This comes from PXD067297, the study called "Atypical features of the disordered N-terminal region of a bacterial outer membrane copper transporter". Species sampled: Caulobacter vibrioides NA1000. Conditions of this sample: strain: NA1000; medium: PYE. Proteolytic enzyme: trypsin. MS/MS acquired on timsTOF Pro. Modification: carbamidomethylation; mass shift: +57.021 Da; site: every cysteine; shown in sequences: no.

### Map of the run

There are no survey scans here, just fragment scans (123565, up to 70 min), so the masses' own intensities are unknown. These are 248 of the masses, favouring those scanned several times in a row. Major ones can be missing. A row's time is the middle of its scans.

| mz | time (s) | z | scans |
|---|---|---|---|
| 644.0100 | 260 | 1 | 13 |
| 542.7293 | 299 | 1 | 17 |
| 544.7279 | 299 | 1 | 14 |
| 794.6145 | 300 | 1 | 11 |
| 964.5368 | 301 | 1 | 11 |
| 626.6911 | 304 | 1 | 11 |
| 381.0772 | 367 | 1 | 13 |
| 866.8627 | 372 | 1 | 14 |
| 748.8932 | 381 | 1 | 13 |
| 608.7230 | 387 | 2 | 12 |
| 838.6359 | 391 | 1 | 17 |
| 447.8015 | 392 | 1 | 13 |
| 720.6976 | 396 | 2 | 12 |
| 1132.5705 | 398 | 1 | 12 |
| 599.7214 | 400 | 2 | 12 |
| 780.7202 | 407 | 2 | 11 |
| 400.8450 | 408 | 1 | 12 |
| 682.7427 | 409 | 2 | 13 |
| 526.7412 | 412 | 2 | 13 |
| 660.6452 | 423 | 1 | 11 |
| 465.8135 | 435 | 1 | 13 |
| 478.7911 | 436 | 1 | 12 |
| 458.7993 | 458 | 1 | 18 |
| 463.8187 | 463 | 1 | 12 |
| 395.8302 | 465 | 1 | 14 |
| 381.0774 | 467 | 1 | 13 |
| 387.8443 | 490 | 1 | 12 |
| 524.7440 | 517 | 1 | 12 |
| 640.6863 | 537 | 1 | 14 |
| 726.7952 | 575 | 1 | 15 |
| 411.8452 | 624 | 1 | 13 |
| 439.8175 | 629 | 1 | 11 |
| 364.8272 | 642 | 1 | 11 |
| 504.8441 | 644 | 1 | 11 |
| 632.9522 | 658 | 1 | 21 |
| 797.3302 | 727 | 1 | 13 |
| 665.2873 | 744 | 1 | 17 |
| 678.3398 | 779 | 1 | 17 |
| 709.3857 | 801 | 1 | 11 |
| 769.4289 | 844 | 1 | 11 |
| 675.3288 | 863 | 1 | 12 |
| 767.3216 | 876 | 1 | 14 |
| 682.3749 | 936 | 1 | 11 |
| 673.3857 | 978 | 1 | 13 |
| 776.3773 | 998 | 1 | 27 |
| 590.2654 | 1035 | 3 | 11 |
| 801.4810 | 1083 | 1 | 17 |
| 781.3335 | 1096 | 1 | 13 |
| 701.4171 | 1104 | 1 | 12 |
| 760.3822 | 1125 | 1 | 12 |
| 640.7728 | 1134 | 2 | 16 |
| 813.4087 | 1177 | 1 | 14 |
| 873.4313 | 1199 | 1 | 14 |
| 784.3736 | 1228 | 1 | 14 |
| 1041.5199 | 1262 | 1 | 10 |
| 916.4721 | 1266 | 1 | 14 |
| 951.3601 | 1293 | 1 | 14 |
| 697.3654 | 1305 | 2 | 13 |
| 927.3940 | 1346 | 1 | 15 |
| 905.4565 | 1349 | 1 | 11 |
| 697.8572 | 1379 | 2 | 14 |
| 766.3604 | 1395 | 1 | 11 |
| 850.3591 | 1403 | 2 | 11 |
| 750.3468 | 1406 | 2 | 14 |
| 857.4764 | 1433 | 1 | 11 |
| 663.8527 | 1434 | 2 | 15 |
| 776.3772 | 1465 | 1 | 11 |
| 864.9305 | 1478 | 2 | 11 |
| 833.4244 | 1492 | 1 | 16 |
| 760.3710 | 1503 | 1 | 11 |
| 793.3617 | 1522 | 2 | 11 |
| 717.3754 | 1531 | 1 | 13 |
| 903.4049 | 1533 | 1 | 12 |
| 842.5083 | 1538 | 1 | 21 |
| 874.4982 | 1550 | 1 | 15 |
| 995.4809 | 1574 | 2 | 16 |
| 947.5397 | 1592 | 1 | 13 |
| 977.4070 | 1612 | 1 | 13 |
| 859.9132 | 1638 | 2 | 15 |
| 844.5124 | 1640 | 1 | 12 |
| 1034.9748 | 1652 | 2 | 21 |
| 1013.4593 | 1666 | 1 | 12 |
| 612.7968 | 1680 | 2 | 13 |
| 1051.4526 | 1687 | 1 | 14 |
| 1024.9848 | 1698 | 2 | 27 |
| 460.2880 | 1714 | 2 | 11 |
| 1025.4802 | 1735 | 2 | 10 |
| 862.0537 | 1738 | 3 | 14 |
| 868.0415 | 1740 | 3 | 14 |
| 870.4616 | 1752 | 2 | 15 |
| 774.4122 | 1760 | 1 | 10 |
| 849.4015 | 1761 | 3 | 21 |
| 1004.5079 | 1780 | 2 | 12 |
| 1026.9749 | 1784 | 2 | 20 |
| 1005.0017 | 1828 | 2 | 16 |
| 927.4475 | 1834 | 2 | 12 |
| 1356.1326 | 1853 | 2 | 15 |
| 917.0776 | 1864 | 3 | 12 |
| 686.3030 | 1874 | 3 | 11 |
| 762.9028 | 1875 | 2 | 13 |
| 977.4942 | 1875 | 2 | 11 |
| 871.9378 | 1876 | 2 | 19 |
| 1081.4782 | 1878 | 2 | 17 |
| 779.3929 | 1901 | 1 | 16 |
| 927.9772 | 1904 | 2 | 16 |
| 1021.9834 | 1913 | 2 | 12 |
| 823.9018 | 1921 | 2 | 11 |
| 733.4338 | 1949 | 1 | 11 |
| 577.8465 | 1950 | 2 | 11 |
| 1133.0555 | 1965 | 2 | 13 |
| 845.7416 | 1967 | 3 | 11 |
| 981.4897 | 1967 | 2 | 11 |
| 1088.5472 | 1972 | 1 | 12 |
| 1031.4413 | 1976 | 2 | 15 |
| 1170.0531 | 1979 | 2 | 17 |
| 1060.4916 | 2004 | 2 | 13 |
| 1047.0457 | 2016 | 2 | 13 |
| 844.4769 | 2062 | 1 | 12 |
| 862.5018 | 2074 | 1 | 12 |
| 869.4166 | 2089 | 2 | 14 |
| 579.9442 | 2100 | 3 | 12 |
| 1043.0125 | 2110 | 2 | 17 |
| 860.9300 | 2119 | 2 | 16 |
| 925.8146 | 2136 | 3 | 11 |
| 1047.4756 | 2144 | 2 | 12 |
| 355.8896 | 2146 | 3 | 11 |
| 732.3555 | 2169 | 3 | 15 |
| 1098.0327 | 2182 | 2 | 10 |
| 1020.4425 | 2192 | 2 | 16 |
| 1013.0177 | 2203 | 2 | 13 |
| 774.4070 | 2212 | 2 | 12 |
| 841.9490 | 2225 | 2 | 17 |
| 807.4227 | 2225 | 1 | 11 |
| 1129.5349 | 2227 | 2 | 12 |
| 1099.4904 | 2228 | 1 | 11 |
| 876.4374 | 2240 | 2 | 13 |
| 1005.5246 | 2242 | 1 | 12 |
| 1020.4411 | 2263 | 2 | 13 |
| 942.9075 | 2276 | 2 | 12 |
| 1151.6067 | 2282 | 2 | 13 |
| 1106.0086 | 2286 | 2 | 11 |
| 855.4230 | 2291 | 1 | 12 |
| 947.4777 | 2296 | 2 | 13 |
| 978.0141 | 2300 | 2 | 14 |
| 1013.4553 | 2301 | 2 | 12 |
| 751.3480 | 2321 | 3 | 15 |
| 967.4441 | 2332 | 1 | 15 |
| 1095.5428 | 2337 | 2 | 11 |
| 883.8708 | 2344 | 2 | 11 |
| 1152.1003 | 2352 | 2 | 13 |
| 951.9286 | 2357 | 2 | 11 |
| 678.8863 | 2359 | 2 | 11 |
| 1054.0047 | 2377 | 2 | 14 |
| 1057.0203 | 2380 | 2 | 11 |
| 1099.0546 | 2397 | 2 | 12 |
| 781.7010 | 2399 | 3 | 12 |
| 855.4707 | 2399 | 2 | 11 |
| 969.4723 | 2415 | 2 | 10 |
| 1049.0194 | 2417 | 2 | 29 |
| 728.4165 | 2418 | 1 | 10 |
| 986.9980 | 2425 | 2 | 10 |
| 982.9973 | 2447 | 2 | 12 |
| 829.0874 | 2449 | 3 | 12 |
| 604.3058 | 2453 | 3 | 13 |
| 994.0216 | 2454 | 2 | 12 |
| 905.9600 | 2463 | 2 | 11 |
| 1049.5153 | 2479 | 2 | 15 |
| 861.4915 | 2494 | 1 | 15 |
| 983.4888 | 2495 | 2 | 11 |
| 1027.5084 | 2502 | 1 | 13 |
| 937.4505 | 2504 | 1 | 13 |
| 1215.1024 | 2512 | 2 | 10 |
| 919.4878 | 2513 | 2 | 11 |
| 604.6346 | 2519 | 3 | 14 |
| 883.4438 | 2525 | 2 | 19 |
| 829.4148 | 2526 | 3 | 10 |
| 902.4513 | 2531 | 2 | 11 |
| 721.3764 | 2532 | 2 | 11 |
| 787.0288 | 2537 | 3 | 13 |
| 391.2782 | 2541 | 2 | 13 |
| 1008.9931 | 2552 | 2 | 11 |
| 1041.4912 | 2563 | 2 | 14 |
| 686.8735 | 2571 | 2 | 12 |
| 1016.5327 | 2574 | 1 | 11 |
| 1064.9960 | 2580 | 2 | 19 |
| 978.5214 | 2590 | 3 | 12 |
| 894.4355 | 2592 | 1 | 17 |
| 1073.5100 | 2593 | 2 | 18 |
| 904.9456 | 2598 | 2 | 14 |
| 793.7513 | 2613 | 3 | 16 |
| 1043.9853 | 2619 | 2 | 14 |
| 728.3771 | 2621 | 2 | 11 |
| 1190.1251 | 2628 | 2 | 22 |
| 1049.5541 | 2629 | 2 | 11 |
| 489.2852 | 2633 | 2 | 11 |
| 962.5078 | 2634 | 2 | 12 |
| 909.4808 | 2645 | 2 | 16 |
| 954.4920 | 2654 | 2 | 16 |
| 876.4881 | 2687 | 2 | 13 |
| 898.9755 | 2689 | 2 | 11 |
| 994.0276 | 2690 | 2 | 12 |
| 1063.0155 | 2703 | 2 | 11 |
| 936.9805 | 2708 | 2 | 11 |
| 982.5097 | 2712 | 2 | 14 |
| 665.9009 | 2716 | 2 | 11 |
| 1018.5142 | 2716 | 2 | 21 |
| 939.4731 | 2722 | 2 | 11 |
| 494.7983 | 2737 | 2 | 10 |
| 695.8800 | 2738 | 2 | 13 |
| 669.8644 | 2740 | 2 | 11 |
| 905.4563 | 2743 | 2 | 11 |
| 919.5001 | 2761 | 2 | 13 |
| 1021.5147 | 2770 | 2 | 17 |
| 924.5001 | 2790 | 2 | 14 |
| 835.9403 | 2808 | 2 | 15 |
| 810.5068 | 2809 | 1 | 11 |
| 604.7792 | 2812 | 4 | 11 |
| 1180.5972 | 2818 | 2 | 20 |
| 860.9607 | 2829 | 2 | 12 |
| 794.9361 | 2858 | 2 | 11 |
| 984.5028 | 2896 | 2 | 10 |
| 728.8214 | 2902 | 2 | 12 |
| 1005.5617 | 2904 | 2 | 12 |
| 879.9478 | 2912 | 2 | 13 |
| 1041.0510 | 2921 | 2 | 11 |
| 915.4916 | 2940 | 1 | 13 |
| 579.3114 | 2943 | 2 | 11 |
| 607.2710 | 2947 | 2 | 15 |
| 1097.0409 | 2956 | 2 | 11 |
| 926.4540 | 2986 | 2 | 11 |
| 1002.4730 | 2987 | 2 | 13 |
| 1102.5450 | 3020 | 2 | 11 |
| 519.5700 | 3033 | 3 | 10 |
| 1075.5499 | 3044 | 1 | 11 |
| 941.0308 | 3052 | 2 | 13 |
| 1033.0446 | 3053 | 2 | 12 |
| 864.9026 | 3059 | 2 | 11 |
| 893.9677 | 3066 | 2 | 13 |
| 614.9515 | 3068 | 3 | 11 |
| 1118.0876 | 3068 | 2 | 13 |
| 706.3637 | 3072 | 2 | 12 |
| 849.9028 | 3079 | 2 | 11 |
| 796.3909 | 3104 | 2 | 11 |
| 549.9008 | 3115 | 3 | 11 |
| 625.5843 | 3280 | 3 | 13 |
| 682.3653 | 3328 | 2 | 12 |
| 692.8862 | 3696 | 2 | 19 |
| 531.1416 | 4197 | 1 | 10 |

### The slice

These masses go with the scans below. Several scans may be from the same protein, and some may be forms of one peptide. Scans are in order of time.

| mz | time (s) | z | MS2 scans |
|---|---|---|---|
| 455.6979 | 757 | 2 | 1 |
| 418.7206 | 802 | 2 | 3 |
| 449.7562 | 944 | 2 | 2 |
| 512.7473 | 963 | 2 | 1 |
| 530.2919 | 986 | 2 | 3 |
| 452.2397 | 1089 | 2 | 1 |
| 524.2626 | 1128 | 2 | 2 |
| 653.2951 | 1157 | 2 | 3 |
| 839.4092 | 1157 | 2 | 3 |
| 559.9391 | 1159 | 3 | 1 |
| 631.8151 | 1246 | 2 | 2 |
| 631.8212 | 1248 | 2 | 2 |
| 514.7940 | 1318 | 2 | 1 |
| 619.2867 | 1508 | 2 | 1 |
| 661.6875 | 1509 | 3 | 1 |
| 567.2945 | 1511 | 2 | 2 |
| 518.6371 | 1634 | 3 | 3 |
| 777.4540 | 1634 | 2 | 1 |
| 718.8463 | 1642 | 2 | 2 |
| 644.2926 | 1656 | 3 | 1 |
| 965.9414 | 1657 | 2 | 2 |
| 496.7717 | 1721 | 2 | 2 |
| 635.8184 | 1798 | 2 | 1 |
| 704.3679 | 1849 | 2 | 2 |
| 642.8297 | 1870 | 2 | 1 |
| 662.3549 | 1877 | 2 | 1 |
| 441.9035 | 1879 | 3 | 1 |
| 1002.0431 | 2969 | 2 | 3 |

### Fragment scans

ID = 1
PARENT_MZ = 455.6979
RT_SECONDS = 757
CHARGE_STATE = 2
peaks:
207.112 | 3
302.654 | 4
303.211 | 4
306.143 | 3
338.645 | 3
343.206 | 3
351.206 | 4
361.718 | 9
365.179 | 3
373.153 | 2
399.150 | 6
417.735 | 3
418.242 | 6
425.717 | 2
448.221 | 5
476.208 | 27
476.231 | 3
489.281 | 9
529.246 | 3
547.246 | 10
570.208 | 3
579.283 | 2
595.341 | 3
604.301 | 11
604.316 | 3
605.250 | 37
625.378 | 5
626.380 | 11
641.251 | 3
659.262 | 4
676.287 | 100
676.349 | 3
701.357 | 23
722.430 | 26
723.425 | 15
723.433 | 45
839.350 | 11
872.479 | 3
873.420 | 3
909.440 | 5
Top candidate: AYAEGDRE - near certain
Source protein: Tim44-like domain protein (CCNA_03857, A0A0H3CE89)
Annotated peaks:
ion	m/z
y4	476.21
y5	605.25
y6	676.29
y6^2+	338.65
y7	839.35
b3	306.14
y6-NH3	659.26
a2	207.11

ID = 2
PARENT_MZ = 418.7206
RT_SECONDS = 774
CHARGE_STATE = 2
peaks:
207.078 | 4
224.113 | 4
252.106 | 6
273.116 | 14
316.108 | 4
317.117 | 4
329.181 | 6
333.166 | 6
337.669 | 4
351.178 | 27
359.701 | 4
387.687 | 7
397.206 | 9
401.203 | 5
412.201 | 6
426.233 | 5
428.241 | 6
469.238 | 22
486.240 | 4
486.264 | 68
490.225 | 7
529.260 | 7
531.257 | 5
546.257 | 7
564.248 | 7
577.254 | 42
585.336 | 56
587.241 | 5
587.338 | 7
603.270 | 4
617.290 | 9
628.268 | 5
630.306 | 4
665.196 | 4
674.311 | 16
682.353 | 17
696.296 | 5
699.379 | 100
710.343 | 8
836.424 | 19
Top candidate: HNVPVDR - very likely
Source protein: TolB protein (CCNA_00115, A0A0H3C2S9)
Annotated peaks:
ion	m/z
y4	486.26
y5	585.34
y6	699.38
b3	351.18
y2-NH3	273.12
y4-NH3	469.24
y6-NH3	682.35
b3-H2O	333.17
a2	224.11

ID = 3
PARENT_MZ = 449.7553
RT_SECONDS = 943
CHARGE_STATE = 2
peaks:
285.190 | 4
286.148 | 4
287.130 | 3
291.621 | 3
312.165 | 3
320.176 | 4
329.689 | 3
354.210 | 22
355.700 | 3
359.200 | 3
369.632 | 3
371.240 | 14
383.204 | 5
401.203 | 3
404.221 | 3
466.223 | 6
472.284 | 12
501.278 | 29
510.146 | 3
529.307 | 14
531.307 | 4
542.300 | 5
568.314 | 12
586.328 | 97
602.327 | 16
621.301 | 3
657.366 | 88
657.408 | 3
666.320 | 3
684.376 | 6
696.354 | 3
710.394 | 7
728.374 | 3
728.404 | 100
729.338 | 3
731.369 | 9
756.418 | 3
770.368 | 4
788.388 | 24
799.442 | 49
Top candidate: VAAAGGTPVR - near certain
Source protein: TolB protein (CCNA_00115, A0A0H3C2S9)
Annotated peaks:
ion	m/z
y3	371.24
y4	472.28
y5	529.31
y6	586.33
y7	657.37
y8	728.40
y9	799.44
y3-NH3	354.21
y6-H2O	568.31
y8-H2O	710.39
y8-H2O^2+	355.70

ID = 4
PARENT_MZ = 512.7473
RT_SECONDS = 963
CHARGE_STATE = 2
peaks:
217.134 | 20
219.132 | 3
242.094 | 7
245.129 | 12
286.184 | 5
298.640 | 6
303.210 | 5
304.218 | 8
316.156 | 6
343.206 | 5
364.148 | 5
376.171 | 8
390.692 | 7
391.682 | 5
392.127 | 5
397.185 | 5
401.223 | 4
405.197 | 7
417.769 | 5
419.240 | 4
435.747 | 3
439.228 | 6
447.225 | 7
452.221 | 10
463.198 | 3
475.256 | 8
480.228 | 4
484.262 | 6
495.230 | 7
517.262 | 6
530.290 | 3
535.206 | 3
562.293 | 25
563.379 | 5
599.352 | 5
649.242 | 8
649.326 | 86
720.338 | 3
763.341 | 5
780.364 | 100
Top candidate: MLMSSGDKR - near certain
Source protein: TolB protein (CCNA_00115, A0A0H3C2S9)
Annotated peaks:
ion	m/z
y2	303.21
y4	475.26
y5	562.29
y6	649.33
y7	780.36
y7^2+	390.69
y8^2+	447.23
b2	245.13
b3	376.17
b4	463.20
y2-NH3	286.18
y6-H2O^2+	316.16
y7-NH3	763.34
a2	217.13

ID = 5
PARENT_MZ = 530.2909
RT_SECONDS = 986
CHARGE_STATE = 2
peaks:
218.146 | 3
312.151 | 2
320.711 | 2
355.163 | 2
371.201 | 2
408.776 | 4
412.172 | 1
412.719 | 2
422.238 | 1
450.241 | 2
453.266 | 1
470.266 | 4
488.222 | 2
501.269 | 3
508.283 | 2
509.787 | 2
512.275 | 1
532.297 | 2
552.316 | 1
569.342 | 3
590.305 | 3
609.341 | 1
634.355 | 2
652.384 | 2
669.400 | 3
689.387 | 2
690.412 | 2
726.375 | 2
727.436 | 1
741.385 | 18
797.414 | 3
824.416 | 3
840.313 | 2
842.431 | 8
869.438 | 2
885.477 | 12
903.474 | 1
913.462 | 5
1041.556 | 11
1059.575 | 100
Top candidate: RVDVVGDTAK - near certain
Source protein: Tim44-like domain protein (CCNA_03857, A0A0H3CE89)
Annotated peaks:
ion	m/z
y2	218.15
y6	590.31
y7	689.39
y9	903.47
b3	371.20
b4	470.27
b5	569.34
b7	741.39
b8	842.43
b9	913.46
y9-H2O	885.48
b5-NH3	552.32
b6-NH3	609.34
b8-H2O	824.42
b8-H2O^2+	412.72
prec	1059.58

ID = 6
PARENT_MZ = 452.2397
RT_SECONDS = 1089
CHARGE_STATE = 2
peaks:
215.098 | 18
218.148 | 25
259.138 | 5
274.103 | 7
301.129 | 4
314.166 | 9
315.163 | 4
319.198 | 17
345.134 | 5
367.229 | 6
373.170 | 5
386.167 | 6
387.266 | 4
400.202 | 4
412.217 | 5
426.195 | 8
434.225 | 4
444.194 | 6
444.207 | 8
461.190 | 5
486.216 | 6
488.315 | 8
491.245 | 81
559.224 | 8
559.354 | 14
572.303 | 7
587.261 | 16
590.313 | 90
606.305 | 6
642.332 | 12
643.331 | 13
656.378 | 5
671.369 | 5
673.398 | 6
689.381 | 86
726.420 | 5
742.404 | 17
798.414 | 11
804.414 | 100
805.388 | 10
Against scan 5, the neutral mass is about 156.10 Da lighter. Recurring here: scan 5's y2, y6 and y7. Moved by the same mass: scan 5's b4 to 314.17 (b3 here).
Top candidate: VDVVGDTAK - near certain
Source protein: Tim44-like domain protein (CCNA_03857, A0A0H3CE89)
Annotated peaks:
ion	m/z
y2	218.15
y3	319.20
y4	434.23
y5	491.25
y6	590.31
y7	689.38
y8	804.41
b3	314.17
y6-H2O	572.30
y7-H2O	671.37
int GDT	274.10
int VGDT	373.17

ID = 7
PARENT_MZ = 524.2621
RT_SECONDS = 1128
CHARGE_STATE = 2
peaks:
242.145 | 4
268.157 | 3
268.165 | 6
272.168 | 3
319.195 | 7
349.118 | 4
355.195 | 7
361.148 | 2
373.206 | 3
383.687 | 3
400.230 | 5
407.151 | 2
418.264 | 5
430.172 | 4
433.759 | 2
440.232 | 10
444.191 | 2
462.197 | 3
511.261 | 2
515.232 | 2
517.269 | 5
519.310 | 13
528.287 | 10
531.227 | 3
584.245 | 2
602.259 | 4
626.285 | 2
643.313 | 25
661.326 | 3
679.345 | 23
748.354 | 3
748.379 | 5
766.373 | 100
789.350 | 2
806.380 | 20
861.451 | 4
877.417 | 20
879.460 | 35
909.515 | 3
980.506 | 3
Top candidate: GLAYDQQPR - near certain
Source protein: TolB protein (CCNA_00115, A0A0H3C2S9)
Annotated peaks:
ion	m/z
y2	272.17
y3	400.23
y4	528.29
y5	643.31
y6	806.38
y7	877.42
b3	242.15
y4-NH3	511.26
y5-NH3	626.29
y6-NH3	789.35

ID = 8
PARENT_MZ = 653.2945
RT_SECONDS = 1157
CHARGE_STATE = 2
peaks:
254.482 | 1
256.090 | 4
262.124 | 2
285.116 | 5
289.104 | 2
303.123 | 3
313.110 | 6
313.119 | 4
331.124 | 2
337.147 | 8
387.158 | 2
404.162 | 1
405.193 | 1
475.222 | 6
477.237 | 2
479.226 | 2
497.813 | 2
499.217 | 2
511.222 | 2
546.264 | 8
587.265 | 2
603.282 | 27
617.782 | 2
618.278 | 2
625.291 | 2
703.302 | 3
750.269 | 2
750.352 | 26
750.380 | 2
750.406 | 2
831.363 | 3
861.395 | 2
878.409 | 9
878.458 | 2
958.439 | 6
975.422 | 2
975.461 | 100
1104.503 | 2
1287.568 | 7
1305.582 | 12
Top candidate: GGSEPQFGAANDR - near certain
Source protein: TolB protein (CCNA_00115, A0A0H3C2S9)
Annotated peaks:
ion	m/z
y4	475.22
y5	546.26
y6	603.28
y7	750.35
y8	878.41
y9	975.46
y10	1104.50
b4	331.12
b7	703.30
b9	831.36
y3-NH3	387.16
y9-NH3	958.44
y9-H2O^2+	479.23
y11-H2O^2+	587.27
b4-H2O	313.11
prec	1305.58

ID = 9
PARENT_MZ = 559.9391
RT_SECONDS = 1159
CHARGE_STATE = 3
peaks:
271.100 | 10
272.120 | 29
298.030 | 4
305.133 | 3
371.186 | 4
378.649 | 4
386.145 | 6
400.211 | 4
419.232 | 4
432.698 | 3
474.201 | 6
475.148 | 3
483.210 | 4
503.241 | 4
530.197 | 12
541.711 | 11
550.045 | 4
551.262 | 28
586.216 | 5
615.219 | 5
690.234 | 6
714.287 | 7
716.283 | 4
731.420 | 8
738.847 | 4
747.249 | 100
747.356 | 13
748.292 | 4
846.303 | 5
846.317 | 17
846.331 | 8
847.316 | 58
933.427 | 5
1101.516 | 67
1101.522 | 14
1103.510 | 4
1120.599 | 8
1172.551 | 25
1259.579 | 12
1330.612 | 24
Top candidate: ALYASAPAADGAGKDDGK - very likely
Source protein: TolB protein (CCNA_00115, A0A0H3C2S9)
Annotated peaks:
ion	m/z
y8	747.36
y10	933.43
y12	1101.52
y12^2+	551.26
y13	1172.55
y14	1259.58
y15	1330.61
b4	419.23
y16-NH3^2+	738.85

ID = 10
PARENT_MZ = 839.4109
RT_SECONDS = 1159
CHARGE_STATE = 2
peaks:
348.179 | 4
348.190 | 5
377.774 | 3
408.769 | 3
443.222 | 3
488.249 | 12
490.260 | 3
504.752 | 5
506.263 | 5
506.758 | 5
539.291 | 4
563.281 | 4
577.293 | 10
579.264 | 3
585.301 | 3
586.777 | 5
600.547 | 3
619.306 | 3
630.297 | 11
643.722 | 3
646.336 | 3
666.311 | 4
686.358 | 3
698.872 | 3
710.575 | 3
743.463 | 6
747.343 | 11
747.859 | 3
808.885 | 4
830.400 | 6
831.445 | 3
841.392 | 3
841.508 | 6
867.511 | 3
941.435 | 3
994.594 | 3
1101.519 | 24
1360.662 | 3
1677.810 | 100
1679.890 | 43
Top candidate: ALYASAPAADGAGKDDGK - very likely
Source protein: TolB protein (CCNA_00115, A0A0H3C2S9)
Annotated peaks:
ion	m/z
y6	619.31
y12	1101.52
y13^2+	586.78
y14^2+	630.30
y16^2+	747.34
b3	348.19
b5	506.26
b6	577.29
b5-H2O	488.25
prec-H2O^2+	830.40
prec	1677.81

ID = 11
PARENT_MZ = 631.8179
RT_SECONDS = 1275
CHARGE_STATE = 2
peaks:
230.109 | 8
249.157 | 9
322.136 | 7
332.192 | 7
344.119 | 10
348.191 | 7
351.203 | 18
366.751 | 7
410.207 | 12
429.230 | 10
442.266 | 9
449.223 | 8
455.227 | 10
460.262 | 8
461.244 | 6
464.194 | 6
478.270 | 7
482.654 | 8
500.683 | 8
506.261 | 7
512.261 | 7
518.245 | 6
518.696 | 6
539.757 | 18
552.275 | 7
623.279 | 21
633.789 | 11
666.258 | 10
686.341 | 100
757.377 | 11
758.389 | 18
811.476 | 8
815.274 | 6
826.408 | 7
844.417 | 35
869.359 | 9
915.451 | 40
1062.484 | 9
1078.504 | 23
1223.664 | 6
Relative to scan 9, the neutral mass is about 415.17 Da lighter. Shifted by that mass: scan 9's y12 to 686.34 (y8 here), y13 to 757.38 (y9 here), y14 to 844.42 (y10 here), y15 to 915.45 (y11 here).
Top candidate: ALYASAPAADGAGK - very likely
Source protein: TolB protein (CCNA_00115, A0A0H3C2S9)
Annotated peaks:
ion	m/z
y4	332.19
y8	686.34
y9	757.38
y10	844.42
y11	915.45
y12	1078.50
y12^2+	539.76
b3	348.19
b5	506.26
y10-H2O	826.41
y11-H2O^2+	449.22
int YAS	322.14

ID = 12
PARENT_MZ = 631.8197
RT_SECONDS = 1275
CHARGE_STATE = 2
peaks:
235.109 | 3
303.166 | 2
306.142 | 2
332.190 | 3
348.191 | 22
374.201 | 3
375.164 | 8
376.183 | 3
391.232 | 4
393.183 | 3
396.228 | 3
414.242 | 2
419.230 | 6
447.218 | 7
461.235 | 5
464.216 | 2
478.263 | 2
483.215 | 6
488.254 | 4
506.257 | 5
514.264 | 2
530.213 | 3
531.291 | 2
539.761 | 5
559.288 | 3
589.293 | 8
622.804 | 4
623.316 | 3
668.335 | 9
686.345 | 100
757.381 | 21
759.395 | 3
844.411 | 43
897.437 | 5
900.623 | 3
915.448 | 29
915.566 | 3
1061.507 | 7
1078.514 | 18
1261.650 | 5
Same precursor as scan 11 and at about the same time. The peaks in common include that scan's b5, y4, y8, y9, y10, y11, y12 and y12^2+.
Top candidate: ALYASAPAADGAGK - near certain
Source protein: TolB protein (CCNA_00115, A0A0H3C2S9)
Annotated peaks:
ion	m/z
y4	332.19
y5	447.22
y7	589.29
y8	686.35
y9	757.38
y10	844.41
y11	915.45
y12	1078.51
y12^2+	539.76
b3	348.19
b4	419.23
b5	506.26
y8-H2O	668.34
y11-H2O	897.44
b5-H2O	488.25
b6-H2O	559.29
a4	391.23
a5	478.26
int YA	235.11
int PAADGA	483.22

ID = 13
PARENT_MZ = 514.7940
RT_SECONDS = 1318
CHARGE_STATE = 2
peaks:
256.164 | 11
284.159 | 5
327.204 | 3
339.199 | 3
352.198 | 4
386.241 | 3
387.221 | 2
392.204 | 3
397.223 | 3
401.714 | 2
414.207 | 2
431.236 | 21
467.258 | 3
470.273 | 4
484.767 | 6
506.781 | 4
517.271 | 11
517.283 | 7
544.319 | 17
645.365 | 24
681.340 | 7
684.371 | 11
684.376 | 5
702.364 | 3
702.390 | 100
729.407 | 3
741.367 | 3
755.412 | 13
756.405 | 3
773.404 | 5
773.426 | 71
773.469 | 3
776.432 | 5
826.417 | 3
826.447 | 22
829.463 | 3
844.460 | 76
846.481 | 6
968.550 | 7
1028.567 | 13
Top candidate: ALAAGTINAAR - near certain
Source protein: TolB protein (CCNA_00115, A0A0H3C2S9)
Annotated peaks:
ion	m/z
y4	431.24
y5	544.32
y6	645.37
y7	702.39
y8	773.43
y8^2+	387.22
y9	844.46
b3	256.16
b4	327.20
y4-NH3	414.21
y7-H2O	684.38
y8-H2O	755.41
y8-NH3	756.41
y9-H2O	826.45
y10-H2O^2+	470.27
b6-H2O	467.26

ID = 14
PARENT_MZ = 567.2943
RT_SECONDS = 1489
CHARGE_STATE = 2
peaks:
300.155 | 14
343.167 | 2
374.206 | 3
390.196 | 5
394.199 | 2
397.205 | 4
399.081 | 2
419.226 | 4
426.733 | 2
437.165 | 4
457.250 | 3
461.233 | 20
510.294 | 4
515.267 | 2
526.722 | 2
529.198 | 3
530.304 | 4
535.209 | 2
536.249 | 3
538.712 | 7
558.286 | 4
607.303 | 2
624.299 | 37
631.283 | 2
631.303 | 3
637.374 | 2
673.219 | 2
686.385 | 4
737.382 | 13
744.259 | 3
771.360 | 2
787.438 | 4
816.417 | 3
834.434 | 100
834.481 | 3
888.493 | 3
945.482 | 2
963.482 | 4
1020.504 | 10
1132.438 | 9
Top candidate: LGEPIYAADGK - near certain
Source protein: TolB protein (CCNA_00115, A0A0H3C2S9)
Annotated peaks:
ion	m/z
y4	390.20
y5	461.23
y6	624.30
y7	737.38
y8	834.43
y9	963.48
y10	1020.50
b3	300.16
b4	397.21
b5	510.29
y8-H2O	816.42
y9-H2O	945.48
prec-H2O^2+	558.29
int PIY	374.21
int IYAA	419.23

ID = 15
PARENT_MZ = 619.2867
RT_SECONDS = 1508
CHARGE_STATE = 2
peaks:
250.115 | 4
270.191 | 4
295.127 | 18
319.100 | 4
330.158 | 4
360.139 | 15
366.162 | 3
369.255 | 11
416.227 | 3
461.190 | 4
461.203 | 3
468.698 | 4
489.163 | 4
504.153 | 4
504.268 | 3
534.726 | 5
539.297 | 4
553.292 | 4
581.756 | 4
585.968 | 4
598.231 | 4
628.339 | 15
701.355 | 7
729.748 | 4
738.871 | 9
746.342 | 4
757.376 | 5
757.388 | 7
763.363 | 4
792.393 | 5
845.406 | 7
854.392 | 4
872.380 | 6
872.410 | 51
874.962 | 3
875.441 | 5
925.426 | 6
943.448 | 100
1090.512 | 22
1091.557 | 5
Top candidate: RLVSGDEDAFE - near certain
Source protein: TolB protein (CCNA_00115, A0A0H3C2S9)
Annotated peaks:
ion	m/z
y2	295.13
y3	366.16
b2	270.19
b3	369.26
b6	628.34
b7	757.39
b8	872.41
b9	943.45
b10	1090.51
b8-H2O	854.39
b9-H2O	925.43

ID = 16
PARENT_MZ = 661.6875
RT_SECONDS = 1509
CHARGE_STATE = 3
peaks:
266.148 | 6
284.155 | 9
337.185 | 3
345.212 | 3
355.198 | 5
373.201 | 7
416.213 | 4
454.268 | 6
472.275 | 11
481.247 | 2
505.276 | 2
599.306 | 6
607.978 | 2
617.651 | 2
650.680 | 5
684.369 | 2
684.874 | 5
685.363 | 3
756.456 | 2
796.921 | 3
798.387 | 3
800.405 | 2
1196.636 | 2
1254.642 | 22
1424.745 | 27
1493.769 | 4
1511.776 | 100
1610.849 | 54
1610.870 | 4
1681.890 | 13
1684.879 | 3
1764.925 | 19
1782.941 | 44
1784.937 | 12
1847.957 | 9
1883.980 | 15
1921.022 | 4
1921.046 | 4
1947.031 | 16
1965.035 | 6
Top candidate: VTTAVSGLGGSVRPTPSPDGK - near certain
Source protein: TolB protein (CCNA_00115, A0A0H3C2S9)
Annotated peaks:
ion	m/z
y4	416.21
y8	798.39
y12^2+	599.31
y13	1254.64
y14^2+	684.37
y15	1424.75
y16	1511.78
y17	1610.85
y18	1681.89
y19	1782.94
y20	1883.98
b4	373.20
b5	472.28
y16-H2O	1493.77
y17-H2O^2+	796.92
y19-H2O	1764.93
b3-H2O	284.16
b4-H2O	355.20
b5-H2O	454.27
a4	345.21

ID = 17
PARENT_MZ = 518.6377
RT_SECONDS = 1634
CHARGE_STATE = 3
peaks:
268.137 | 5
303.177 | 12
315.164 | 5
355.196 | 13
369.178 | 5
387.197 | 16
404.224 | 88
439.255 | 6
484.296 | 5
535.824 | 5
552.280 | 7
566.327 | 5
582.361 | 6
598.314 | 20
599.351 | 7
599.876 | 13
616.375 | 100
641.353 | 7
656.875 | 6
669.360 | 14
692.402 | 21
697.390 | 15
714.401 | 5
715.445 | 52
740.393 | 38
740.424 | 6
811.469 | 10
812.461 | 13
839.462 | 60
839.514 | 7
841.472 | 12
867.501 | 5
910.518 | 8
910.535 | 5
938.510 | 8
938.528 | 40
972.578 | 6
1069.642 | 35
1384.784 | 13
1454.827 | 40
Top candidate: VAADKPTGVVVLTGAR - near certain
Source protein: TolB protein (CCNA_00115, A0A0H3C2S9)
Annotated peaks:
ion	m/z
y3	303.18
y4	404.22
y6	616.38
y7	715.45
y10	972.58
y11	1069.64
y13^2+	656.88
y14^2+	692.40
y15	1454.83
b8	740.39
b9	839.46
b10	938.53
y4-NH3	387.20
y6-NH3	599.35
a9	811.47
a10	910.54
int ADK	315.16
int PTGV	355.20

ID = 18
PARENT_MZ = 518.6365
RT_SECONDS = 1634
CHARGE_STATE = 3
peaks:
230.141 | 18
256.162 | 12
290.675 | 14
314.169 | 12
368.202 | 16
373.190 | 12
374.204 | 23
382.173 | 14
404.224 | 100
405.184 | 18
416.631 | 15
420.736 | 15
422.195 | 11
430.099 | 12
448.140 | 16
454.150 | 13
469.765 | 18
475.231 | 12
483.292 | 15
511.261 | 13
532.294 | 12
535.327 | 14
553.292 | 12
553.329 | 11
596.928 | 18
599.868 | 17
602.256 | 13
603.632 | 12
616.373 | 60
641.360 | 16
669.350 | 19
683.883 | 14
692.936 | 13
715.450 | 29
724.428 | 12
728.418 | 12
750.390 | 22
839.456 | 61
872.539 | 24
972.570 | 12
Same precursor as scan 17 and at about the same time. The peaks in common include scan 17's b9, y4, y6, y7 and y10.
Top candidate: VAADKPTGVVVLTGAR - very likely
Source protein: TolB protein (CCNA_00115, A0A0H3C2S9)
Annotated peaks:
ion	m/z
y4	404.22
y6	616.37
y7	715.45
y10	972.57
y11^2+	535.33
b9	839.46
b10^2+	469.77
y14-NH3^2+	683.88
int GVV	256.16
int PTGVVV	553.33

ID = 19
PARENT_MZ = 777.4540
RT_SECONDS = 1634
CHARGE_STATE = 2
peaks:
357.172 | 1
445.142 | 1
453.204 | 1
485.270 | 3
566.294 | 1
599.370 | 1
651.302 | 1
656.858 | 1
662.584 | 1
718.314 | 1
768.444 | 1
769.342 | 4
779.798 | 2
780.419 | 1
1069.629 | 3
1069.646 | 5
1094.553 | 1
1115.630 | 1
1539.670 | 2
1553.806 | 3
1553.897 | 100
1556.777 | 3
Top candidate: VAADKPTGVVVLTGAR - toss-up
Source protein: TolB protein (CCNA_00115, A0A0H3C2S9), if the peptide is right
Annotated peaks:
ion	m/z
y11	1069.63
y12^2+	599.37
b4	357.17
b5	485.27
prec-H2O^2+	768.44
prec	1553.90

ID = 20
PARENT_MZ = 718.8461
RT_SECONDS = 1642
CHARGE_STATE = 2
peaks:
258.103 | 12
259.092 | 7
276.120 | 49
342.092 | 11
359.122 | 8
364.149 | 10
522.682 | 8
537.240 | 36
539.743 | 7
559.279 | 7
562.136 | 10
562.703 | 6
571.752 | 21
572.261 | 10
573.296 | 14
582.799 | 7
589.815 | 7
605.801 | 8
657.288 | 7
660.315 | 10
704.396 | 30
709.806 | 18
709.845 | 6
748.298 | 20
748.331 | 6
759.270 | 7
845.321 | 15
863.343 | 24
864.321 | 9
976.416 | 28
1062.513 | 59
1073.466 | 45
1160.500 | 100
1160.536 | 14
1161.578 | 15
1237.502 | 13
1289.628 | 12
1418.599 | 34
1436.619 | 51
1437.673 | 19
Top candidate: KIYDALDQDVQE - very likely
Source protein: TolB protein (CCNA_00115, A0A0H3C2S9)
Annotated peaks:
ion	m/z
y2	276.12
b6	704.40
b9	1062.51
b10	1161.58
b11	1289.63
y2-NH3	259.09
b5-H2O	573.30
prec-H2O^2+	709.85
int DQD	359.12

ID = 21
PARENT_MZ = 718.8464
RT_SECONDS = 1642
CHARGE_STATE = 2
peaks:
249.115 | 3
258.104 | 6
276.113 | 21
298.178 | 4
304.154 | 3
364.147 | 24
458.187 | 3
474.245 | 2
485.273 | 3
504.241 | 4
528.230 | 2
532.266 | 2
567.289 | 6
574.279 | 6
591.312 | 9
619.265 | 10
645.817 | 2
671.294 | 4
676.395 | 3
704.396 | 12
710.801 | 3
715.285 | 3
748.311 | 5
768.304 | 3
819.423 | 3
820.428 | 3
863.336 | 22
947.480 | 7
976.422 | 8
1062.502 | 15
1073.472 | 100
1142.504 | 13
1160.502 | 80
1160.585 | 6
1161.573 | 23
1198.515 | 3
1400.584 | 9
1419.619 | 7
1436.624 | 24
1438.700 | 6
Same precursor as scan 20 and at about the same time. The peaks in common include that scan's b6, b9 and b10.
Top candidate: KIYDALDQDVQE - near certain
Source protein: TolB protein (CCNA_00115, A0A0H3C2S9)
Annotated peaks:
ion	m/z
b5	591.31
b6	704.40
b7	819.42
b8	947.48
b8^2+	474.25
b9	1062.50
b10	1161.57
y2-H2O	258.10
y6-H2O	715.29
b5-NH3	574.28

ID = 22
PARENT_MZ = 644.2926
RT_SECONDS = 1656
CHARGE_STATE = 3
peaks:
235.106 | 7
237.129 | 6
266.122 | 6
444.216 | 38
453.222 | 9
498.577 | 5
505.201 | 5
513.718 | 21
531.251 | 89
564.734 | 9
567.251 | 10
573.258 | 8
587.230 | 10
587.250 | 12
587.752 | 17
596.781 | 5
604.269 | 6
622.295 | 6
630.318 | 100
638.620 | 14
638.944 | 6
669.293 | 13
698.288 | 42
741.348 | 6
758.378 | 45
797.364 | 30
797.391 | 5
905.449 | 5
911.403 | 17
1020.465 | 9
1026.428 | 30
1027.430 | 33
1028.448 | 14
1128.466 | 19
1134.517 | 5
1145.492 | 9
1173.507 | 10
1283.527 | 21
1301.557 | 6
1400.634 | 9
Top candidate: VHASGDMVNDFQVSPDGR - near certain
Source protein: TolB protein (CCNA_00115, A0A0H3C2S9)
Annotated peaks:
ion	m/z
y4	444.22
y5	531.25
y6	630.32
y7	758.38
y8	905.45
y8^2+	453.22
y9	1020.47
y10	1134.52
b6	567.25
b7	698.29
b8	797.36
b9	911.40
b10	1026.43
b10^2+	513.72
b11	1173.51
b11^2+	587.25
b12	1301.56
b13	1400.63
y7-NH3	741.35
b10-NH3^2+	505.20
b12-H2O	1283.53
prec-NH3^3+	638.62
b11^2+ 13C	587.75
b10 13C	1027.43

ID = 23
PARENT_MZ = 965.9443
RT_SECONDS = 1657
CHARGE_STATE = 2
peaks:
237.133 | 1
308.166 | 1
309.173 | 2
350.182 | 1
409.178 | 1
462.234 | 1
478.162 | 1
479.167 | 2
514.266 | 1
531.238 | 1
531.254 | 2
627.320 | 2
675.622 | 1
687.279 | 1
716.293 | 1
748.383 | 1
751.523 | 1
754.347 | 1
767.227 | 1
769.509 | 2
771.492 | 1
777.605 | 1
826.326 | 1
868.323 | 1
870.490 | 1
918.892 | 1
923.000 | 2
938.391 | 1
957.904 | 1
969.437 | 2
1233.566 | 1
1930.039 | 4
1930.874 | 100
Top candidate: VHASGDMVNDFQVSPDGR - toss-up
Source protein: TolB protein (CCNA_00115, A0A0H3C2S9), if the peptide is right
Annotated peaks:
ion	m/z
y5	531.25
y11	1233.57
b2	237.13
b3	308.17
prec	1930.87

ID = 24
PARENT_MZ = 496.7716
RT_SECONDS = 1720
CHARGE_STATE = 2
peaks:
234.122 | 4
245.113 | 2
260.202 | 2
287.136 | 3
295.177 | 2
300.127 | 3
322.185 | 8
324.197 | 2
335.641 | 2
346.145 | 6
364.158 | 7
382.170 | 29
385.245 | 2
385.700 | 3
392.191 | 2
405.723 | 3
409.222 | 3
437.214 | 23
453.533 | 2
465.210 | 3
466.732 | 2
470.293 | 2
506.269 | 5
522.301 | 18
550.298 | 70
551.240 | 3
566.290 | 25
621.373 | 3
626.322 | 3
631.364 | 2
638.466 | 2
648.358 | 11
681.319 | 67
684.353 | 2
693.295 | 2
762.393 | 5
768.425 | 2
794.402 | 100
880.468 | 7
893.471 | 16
Top candidate: VVIDAIHPE - near certain
Source protein: TolB protein (CCNA_00115, A0A0H3C2S9)
Annotated peaks:
ion	m/z
y2	245.11
y3	382.17
y5	566.29
y6	681.32
y7	794.40
y8	893.47
y3-H2O	364.16
int AIH	322.19
int DAIH	437.21

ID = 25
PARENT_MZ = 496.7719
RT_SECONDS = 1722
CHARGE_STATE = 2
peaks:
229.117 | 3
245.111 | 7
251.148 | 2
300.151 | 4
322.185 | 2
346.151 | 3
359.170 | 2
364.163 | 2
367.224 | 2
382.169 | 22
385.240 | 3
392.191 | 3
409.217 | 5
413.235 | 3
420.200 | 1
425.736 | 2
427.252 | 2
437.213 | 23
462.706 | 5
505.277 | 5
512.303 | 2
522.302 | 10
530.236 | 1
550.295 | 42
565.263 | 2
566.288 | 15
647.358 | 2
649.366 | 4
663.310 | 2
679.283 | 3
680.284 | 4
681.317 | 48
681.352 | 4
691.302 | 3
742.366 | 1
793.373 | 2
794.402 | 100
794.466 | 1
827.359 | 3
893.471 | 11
The same precursor as scan 24 and at about the same time. Shared peaks include scan 24's y2, y3, y5, y6, y7 and y8.
Top candidate: VVIDAIHPE - near certain
Source protein: TolB protein (CCNA_00115, A0A0H3C2S9)
Annotated peaks:
ion	m/z
y2	245.11
y3	382.17
y5	566.29
y6	681.32
y7	794.40
y8	893.47
b4	427.25
y3-H2O	364.16
y6-H2O	663.31
int ID	229.12
int IH	251.15
int IDA	300.15
int AIH	322.19
int IDAI	413.24
int DAIH	437.21

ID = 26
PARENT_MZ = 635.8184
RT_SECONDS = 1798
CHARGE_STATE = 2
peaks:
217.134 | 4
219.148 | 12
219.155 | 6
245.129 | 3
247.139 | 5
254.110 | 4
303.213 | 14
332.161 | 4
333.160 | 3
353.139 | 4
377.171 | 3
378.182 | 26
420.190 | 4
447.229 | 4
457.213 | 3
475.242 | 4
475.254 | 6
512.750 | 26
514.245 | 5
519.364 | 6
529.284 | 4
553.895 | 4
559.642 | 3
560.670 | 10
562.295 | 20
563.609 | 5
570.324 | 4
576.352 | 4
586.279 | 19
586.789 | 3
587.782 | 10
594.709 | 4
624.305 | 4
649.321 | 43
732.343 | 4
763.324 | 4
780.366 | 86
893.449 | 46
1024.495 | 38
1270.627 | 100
Compared with scan 4, this peptide measures about 246.14 Da heavier. Shared peaks include that scan's y2, y4, y5, y6, y7 and y8^2+.
Top candidate: VFMLMSSGDKR - near certain
Source protein: TolB protein (CCNA_00115, A0A0H3C2S9)
Annotated peaks:
ion	m/z
y2	303.21
y4	475.25
y5	562.30
y6	649.32
y7	780.37
y8	893.45
y8^2+	447.23
y9	1024.50
y9^2+	512.75
y10^2+	586.28
b3	378.18
a2	219.15
prec	1270.63
int ML-CO	217.13
int ML	245.13
int LMS	332.16

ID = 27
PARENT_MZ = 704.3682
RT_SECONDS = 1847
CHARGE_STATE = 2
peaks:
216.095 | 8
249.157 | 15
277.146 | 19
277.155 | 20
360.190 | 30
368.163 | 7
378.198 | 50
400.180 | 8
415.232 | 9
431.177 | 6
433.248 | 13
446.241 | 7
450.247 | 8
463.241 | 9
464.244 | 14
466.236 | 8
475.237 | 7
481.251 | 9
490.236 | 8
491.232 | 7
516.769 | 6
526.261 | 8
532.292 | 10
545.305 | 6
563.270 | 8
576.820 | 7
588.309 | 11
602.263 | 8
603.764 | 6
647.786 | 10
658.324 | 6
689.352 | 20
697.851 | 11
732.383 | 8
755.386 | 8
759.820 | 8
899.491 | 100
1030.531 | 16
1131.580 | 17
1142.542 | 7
Top candidate: IYTMPITGGTPTR - very likely
Source protein: TolB protein (CCNA_00115, A0A0H3C2S9)
Annotated peaks:
ion	m/z
y6	588.31
y7	689.35
y9	899.49
y9^2+	450.25
y10	1030.53
y11	1131.58
b2	277.16
b3	378.20
b3-H2O	360.19
b4-H2O	491.23
a2	249.16
int TGG	216.10

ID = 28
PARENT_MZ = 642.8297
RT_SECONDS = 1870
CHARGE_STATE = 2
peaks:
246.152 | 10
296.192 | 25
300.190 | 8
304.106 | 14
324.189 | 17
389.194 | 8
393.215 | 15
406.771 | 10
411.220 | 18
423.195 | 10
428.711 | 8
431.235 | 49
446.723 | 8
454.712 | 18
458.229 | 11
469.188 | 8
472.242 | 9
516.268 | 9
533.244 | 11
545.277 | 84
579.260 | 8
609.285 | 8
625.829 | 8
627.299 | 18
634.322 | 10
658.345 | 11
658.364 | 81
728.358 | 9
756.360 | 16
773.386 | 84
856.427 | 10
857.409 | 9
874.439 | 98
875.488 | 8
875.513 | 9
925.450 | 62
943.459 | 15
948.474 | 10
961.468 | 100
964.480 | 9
Top candidate: (-17.03)-QLVSTDLNGQAR - near certain
Source protein: TolB protein (CCNA_00115, A0A0H3C2S9)
Annotated peaks:
ion	m/z
y2	246.15
y4	431.24
y5	545.28
y6	658.36
y7	773.39
y8	874.44
y9	961.47
b3	324.19
b4	411.22
b6	627.30
y7-NH3	756.36
y8-H2O	856.43
y8-NH3	857.41
y8-H2O^2+	428.71
y9-H2O	943.46
y9-H2O^2+	472.24
b4-H2O	393.22
b6-H2O	609.29
a3	296.19
prec-NH3^2+	634.32
int LVS	300.19

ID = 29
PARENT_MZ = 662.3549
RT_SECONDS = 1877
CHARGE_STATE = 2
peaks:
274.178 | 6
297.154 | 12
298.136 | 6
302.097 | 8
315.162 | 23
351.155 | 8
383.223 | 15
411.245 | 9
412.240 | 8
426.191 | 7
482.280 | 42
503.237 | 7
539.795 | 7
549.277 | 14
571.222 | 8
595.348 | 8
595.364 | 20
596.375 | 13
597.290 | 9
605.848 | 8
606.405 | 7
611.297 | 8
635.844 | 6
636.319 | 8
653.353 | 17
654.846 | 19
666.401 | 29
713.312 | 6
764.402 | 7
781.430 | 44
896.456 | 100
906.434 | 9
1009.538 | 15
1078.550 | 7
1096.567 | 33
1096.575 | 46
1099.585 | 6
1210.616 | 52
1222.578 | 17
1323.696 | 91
Top candidate: INSLDDALAHVR - near certain
Source protein: TolB protein (CCNA_00115, A0A0H3C2S9)
Annotated peaks:
ion	m/z
y3	411.25
y4	482.28
y5	595.36
y6	666.40
y7	781.43
y8	896.46
y9	1009.54
y10	1096.58
y11	1210.62
b3	315.16
y7-NH3	764.40
y10-H2O	1078.55
y11-NH3^2+	597.29
b3-H2O	297.15
b3-NH3	298.14
prec-H2O^2+	653.35
prec	1323.70
int DDA	302.10

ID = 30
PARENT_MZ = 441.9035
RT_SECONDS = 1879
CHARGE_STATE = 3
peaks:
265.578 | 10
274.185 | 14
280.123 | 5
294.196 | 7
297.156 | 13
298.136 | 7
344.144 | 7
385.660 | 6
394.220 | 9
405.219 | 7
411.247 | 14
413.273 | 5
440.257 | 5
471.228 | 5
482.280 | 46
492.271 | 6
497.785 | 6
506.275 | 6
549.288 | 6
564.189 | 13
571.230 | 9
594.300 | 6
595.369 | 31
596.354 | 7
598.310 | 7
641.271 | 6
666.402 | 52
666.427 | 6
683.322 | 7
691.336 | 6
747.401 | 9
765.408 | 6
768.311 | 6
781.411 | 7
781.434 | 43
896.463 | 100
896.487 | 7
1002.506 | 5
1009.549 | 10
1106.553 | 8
The same neutral mass as scan 29, at another charge and at about the same time. The peaks in common include that scan's y3, y4, y5, y6, y7, y8 and y9.
Top candidate: INSLDDALAHVR - near certain
Source protein: TolB protein (CCNA_00115, A0A0H3C2S9)
Annotated peaks:
ion	m/z
y2	274.19
y3	411.25
y4	482.28
y5	595.37
y6	666.40
y7	781.43
y8	896.46
y9	1009.55
y3-NH3	394.22
b3-H2O	297.16
b3-NH3	298.14
b6-NH3	641.27
int LDD	344.14

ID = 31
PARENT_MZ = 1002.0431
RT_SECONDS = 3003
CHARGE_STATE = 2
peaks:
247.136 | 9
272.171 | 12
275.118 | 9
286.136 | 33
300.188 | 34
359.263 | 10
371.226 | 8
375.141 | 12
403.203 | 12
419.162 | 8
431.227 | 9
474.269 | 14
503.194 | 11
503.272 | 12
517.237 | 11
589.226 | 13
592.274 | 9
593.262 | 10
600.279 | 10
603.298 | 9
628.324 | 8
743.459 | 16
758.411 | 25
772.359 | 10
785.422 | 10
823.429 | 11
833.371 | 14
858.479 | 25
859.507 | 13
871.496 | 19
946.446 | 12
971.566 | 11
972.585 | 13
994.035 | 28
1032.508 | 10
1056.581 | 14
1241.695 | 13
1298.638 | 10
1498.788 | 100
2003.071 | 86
Top candidate: VVTMADTSGGIIDDGVIVIK - very likely
Source protein: TolB protein (CCNA_00115, A0A0H3C2S9)
Annotated peaks:
ion	m/z
y3	359.26
y7	743.46
y8	858.48
y9	971.57
b3	300.19
b4	431.23

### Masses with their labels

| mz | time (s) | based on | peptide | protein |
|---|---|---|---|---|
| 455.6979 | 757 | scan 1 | AYAEGDRE | Tim44-like domain protein (A0A0H3CE89) |
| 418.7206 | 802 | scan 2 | HNVPVDR | TolB protein (A0A0H3C2S9) |
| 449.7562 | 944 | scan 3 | VAAAGGTPVR | TolB protein (A0A0H3C2S9) |
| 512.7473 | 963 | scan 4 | MLMSSGDKR | TolB protein (A0A0H3C2S9) |
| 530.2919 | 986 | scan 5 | RVDVVGDTAK | Tim44-like domain protein (A0A0H3CE89) |
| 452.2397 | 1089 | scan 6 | VDVVGDTAK | Tim44-like domain protein (A0A0H3CE89) |
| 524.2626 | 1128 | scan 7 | GLAYDQQPR | TolB protein (A0A0H3C2S9) |
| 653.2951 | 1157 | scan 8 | GGSEPQFGAANDR | TolB protein (A0A0H3C2S9) |
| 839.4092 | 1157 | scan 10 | ALYASAPAADGAGKDDGK | TolB protein (A0A0H3C2S9) |
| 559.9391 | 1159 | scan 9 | ALYASAPAADGAGKDDGK | TolB protein (A0A0H3C2S9) |
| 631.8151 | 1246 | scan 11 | ALYASAPAADGAGK | TolB protein (A0A0H3C2S9) |
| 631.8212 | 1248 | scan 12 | ALYASAPAADGAGK | TolB protein (A0A0H3C2S9) |
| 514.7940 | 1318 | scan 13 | ALAAGTINAAR | TolB protein (A0A0H3C2S9) |
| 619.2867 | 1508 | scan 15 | RLVSGDEDAFE | TolB protein (A0A0H3C2S9) |
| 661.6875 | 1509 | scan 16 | VTTAVSGLGGSVRPTPSPDGK | TolB protein (A0A0H3C2S9) |
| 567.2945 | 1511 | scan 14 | LGEPIYAADGK | TolB protein (A0A0H3C2S9) |
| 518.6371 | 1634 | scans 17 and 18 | VAADKPTGVVVLTGAR | TolB protein (A0A0H3C2S9) |
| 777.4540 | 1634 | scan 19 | VAADKPTGVVVLTGAR (uncertain) | TolB protein (A0A0H3C2S9), if the peptide is right |
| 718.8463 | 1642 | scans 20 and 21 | KIYDALDQDVQE | TolB protein (A0A0H3C2S9) |
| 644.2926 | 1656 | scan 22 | VHASGDMVNDFQVSPDGR | TolB protein (A0A0H3C2S9) |
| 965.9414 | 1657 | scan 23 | VHASGDMVNDFQVSPDGR (uncertain) | TolB protein (A0A0H3C2S9), if the peptide is right |
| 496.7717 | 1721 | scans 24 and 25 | VVIDAIHPE | TolB protein (A0A0H3C2S9) |
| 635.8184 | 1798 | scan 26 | VFMLMSSGDKR | TolB protein (A0A0H3C2S9) |
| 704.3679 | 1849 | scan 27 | IYTMPITGGTPTR | TolB protein (A0A0H3C2S9) |
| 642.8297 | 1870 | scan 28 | (-17.03)-QLVSTDLNGQAR | TolB protein (A0A0H3C2S9) |
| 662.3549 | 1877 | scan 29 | INSLDDALAHVR | TolB protein (A0A0H3C2S9) |
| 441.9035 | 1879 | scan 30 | INSLDDALAHVR | TolB protein (A0A0H3C2S9) |
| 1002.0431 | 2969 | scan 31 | VVTMADTSGGIIDDGVIVIK | TolB protein (A0A0H3C2S9) |

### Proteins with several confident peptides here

- Scans 1, 5 and 6: 3 peptides of Tim44-like domain protein (CCNA_03857, A0A0H3CE89). These scans cover residues 89-96 and 138-147 of its 200 residues.
- Scans 2, 3, 4, 7, 8, 9, 10, 11, 12, 13, 14, 15, 16, 17, 18, 20, 21, 22, 24, 25, 26, 27, 28, 29, 30 and 31: 20 peptides of TolB protein (CCNA_00115, A0A0H3C2S9). These scans cover residues 88-100, 104-112, 207-217, 254-274, 300-311, 361-369, 414-424, 505-514, 518-553, 555-572, 640-657, 671-706, 818-829, 888-894 and 1012-1022 of its 1109 residues. Scans 19 and 23 may belong here too.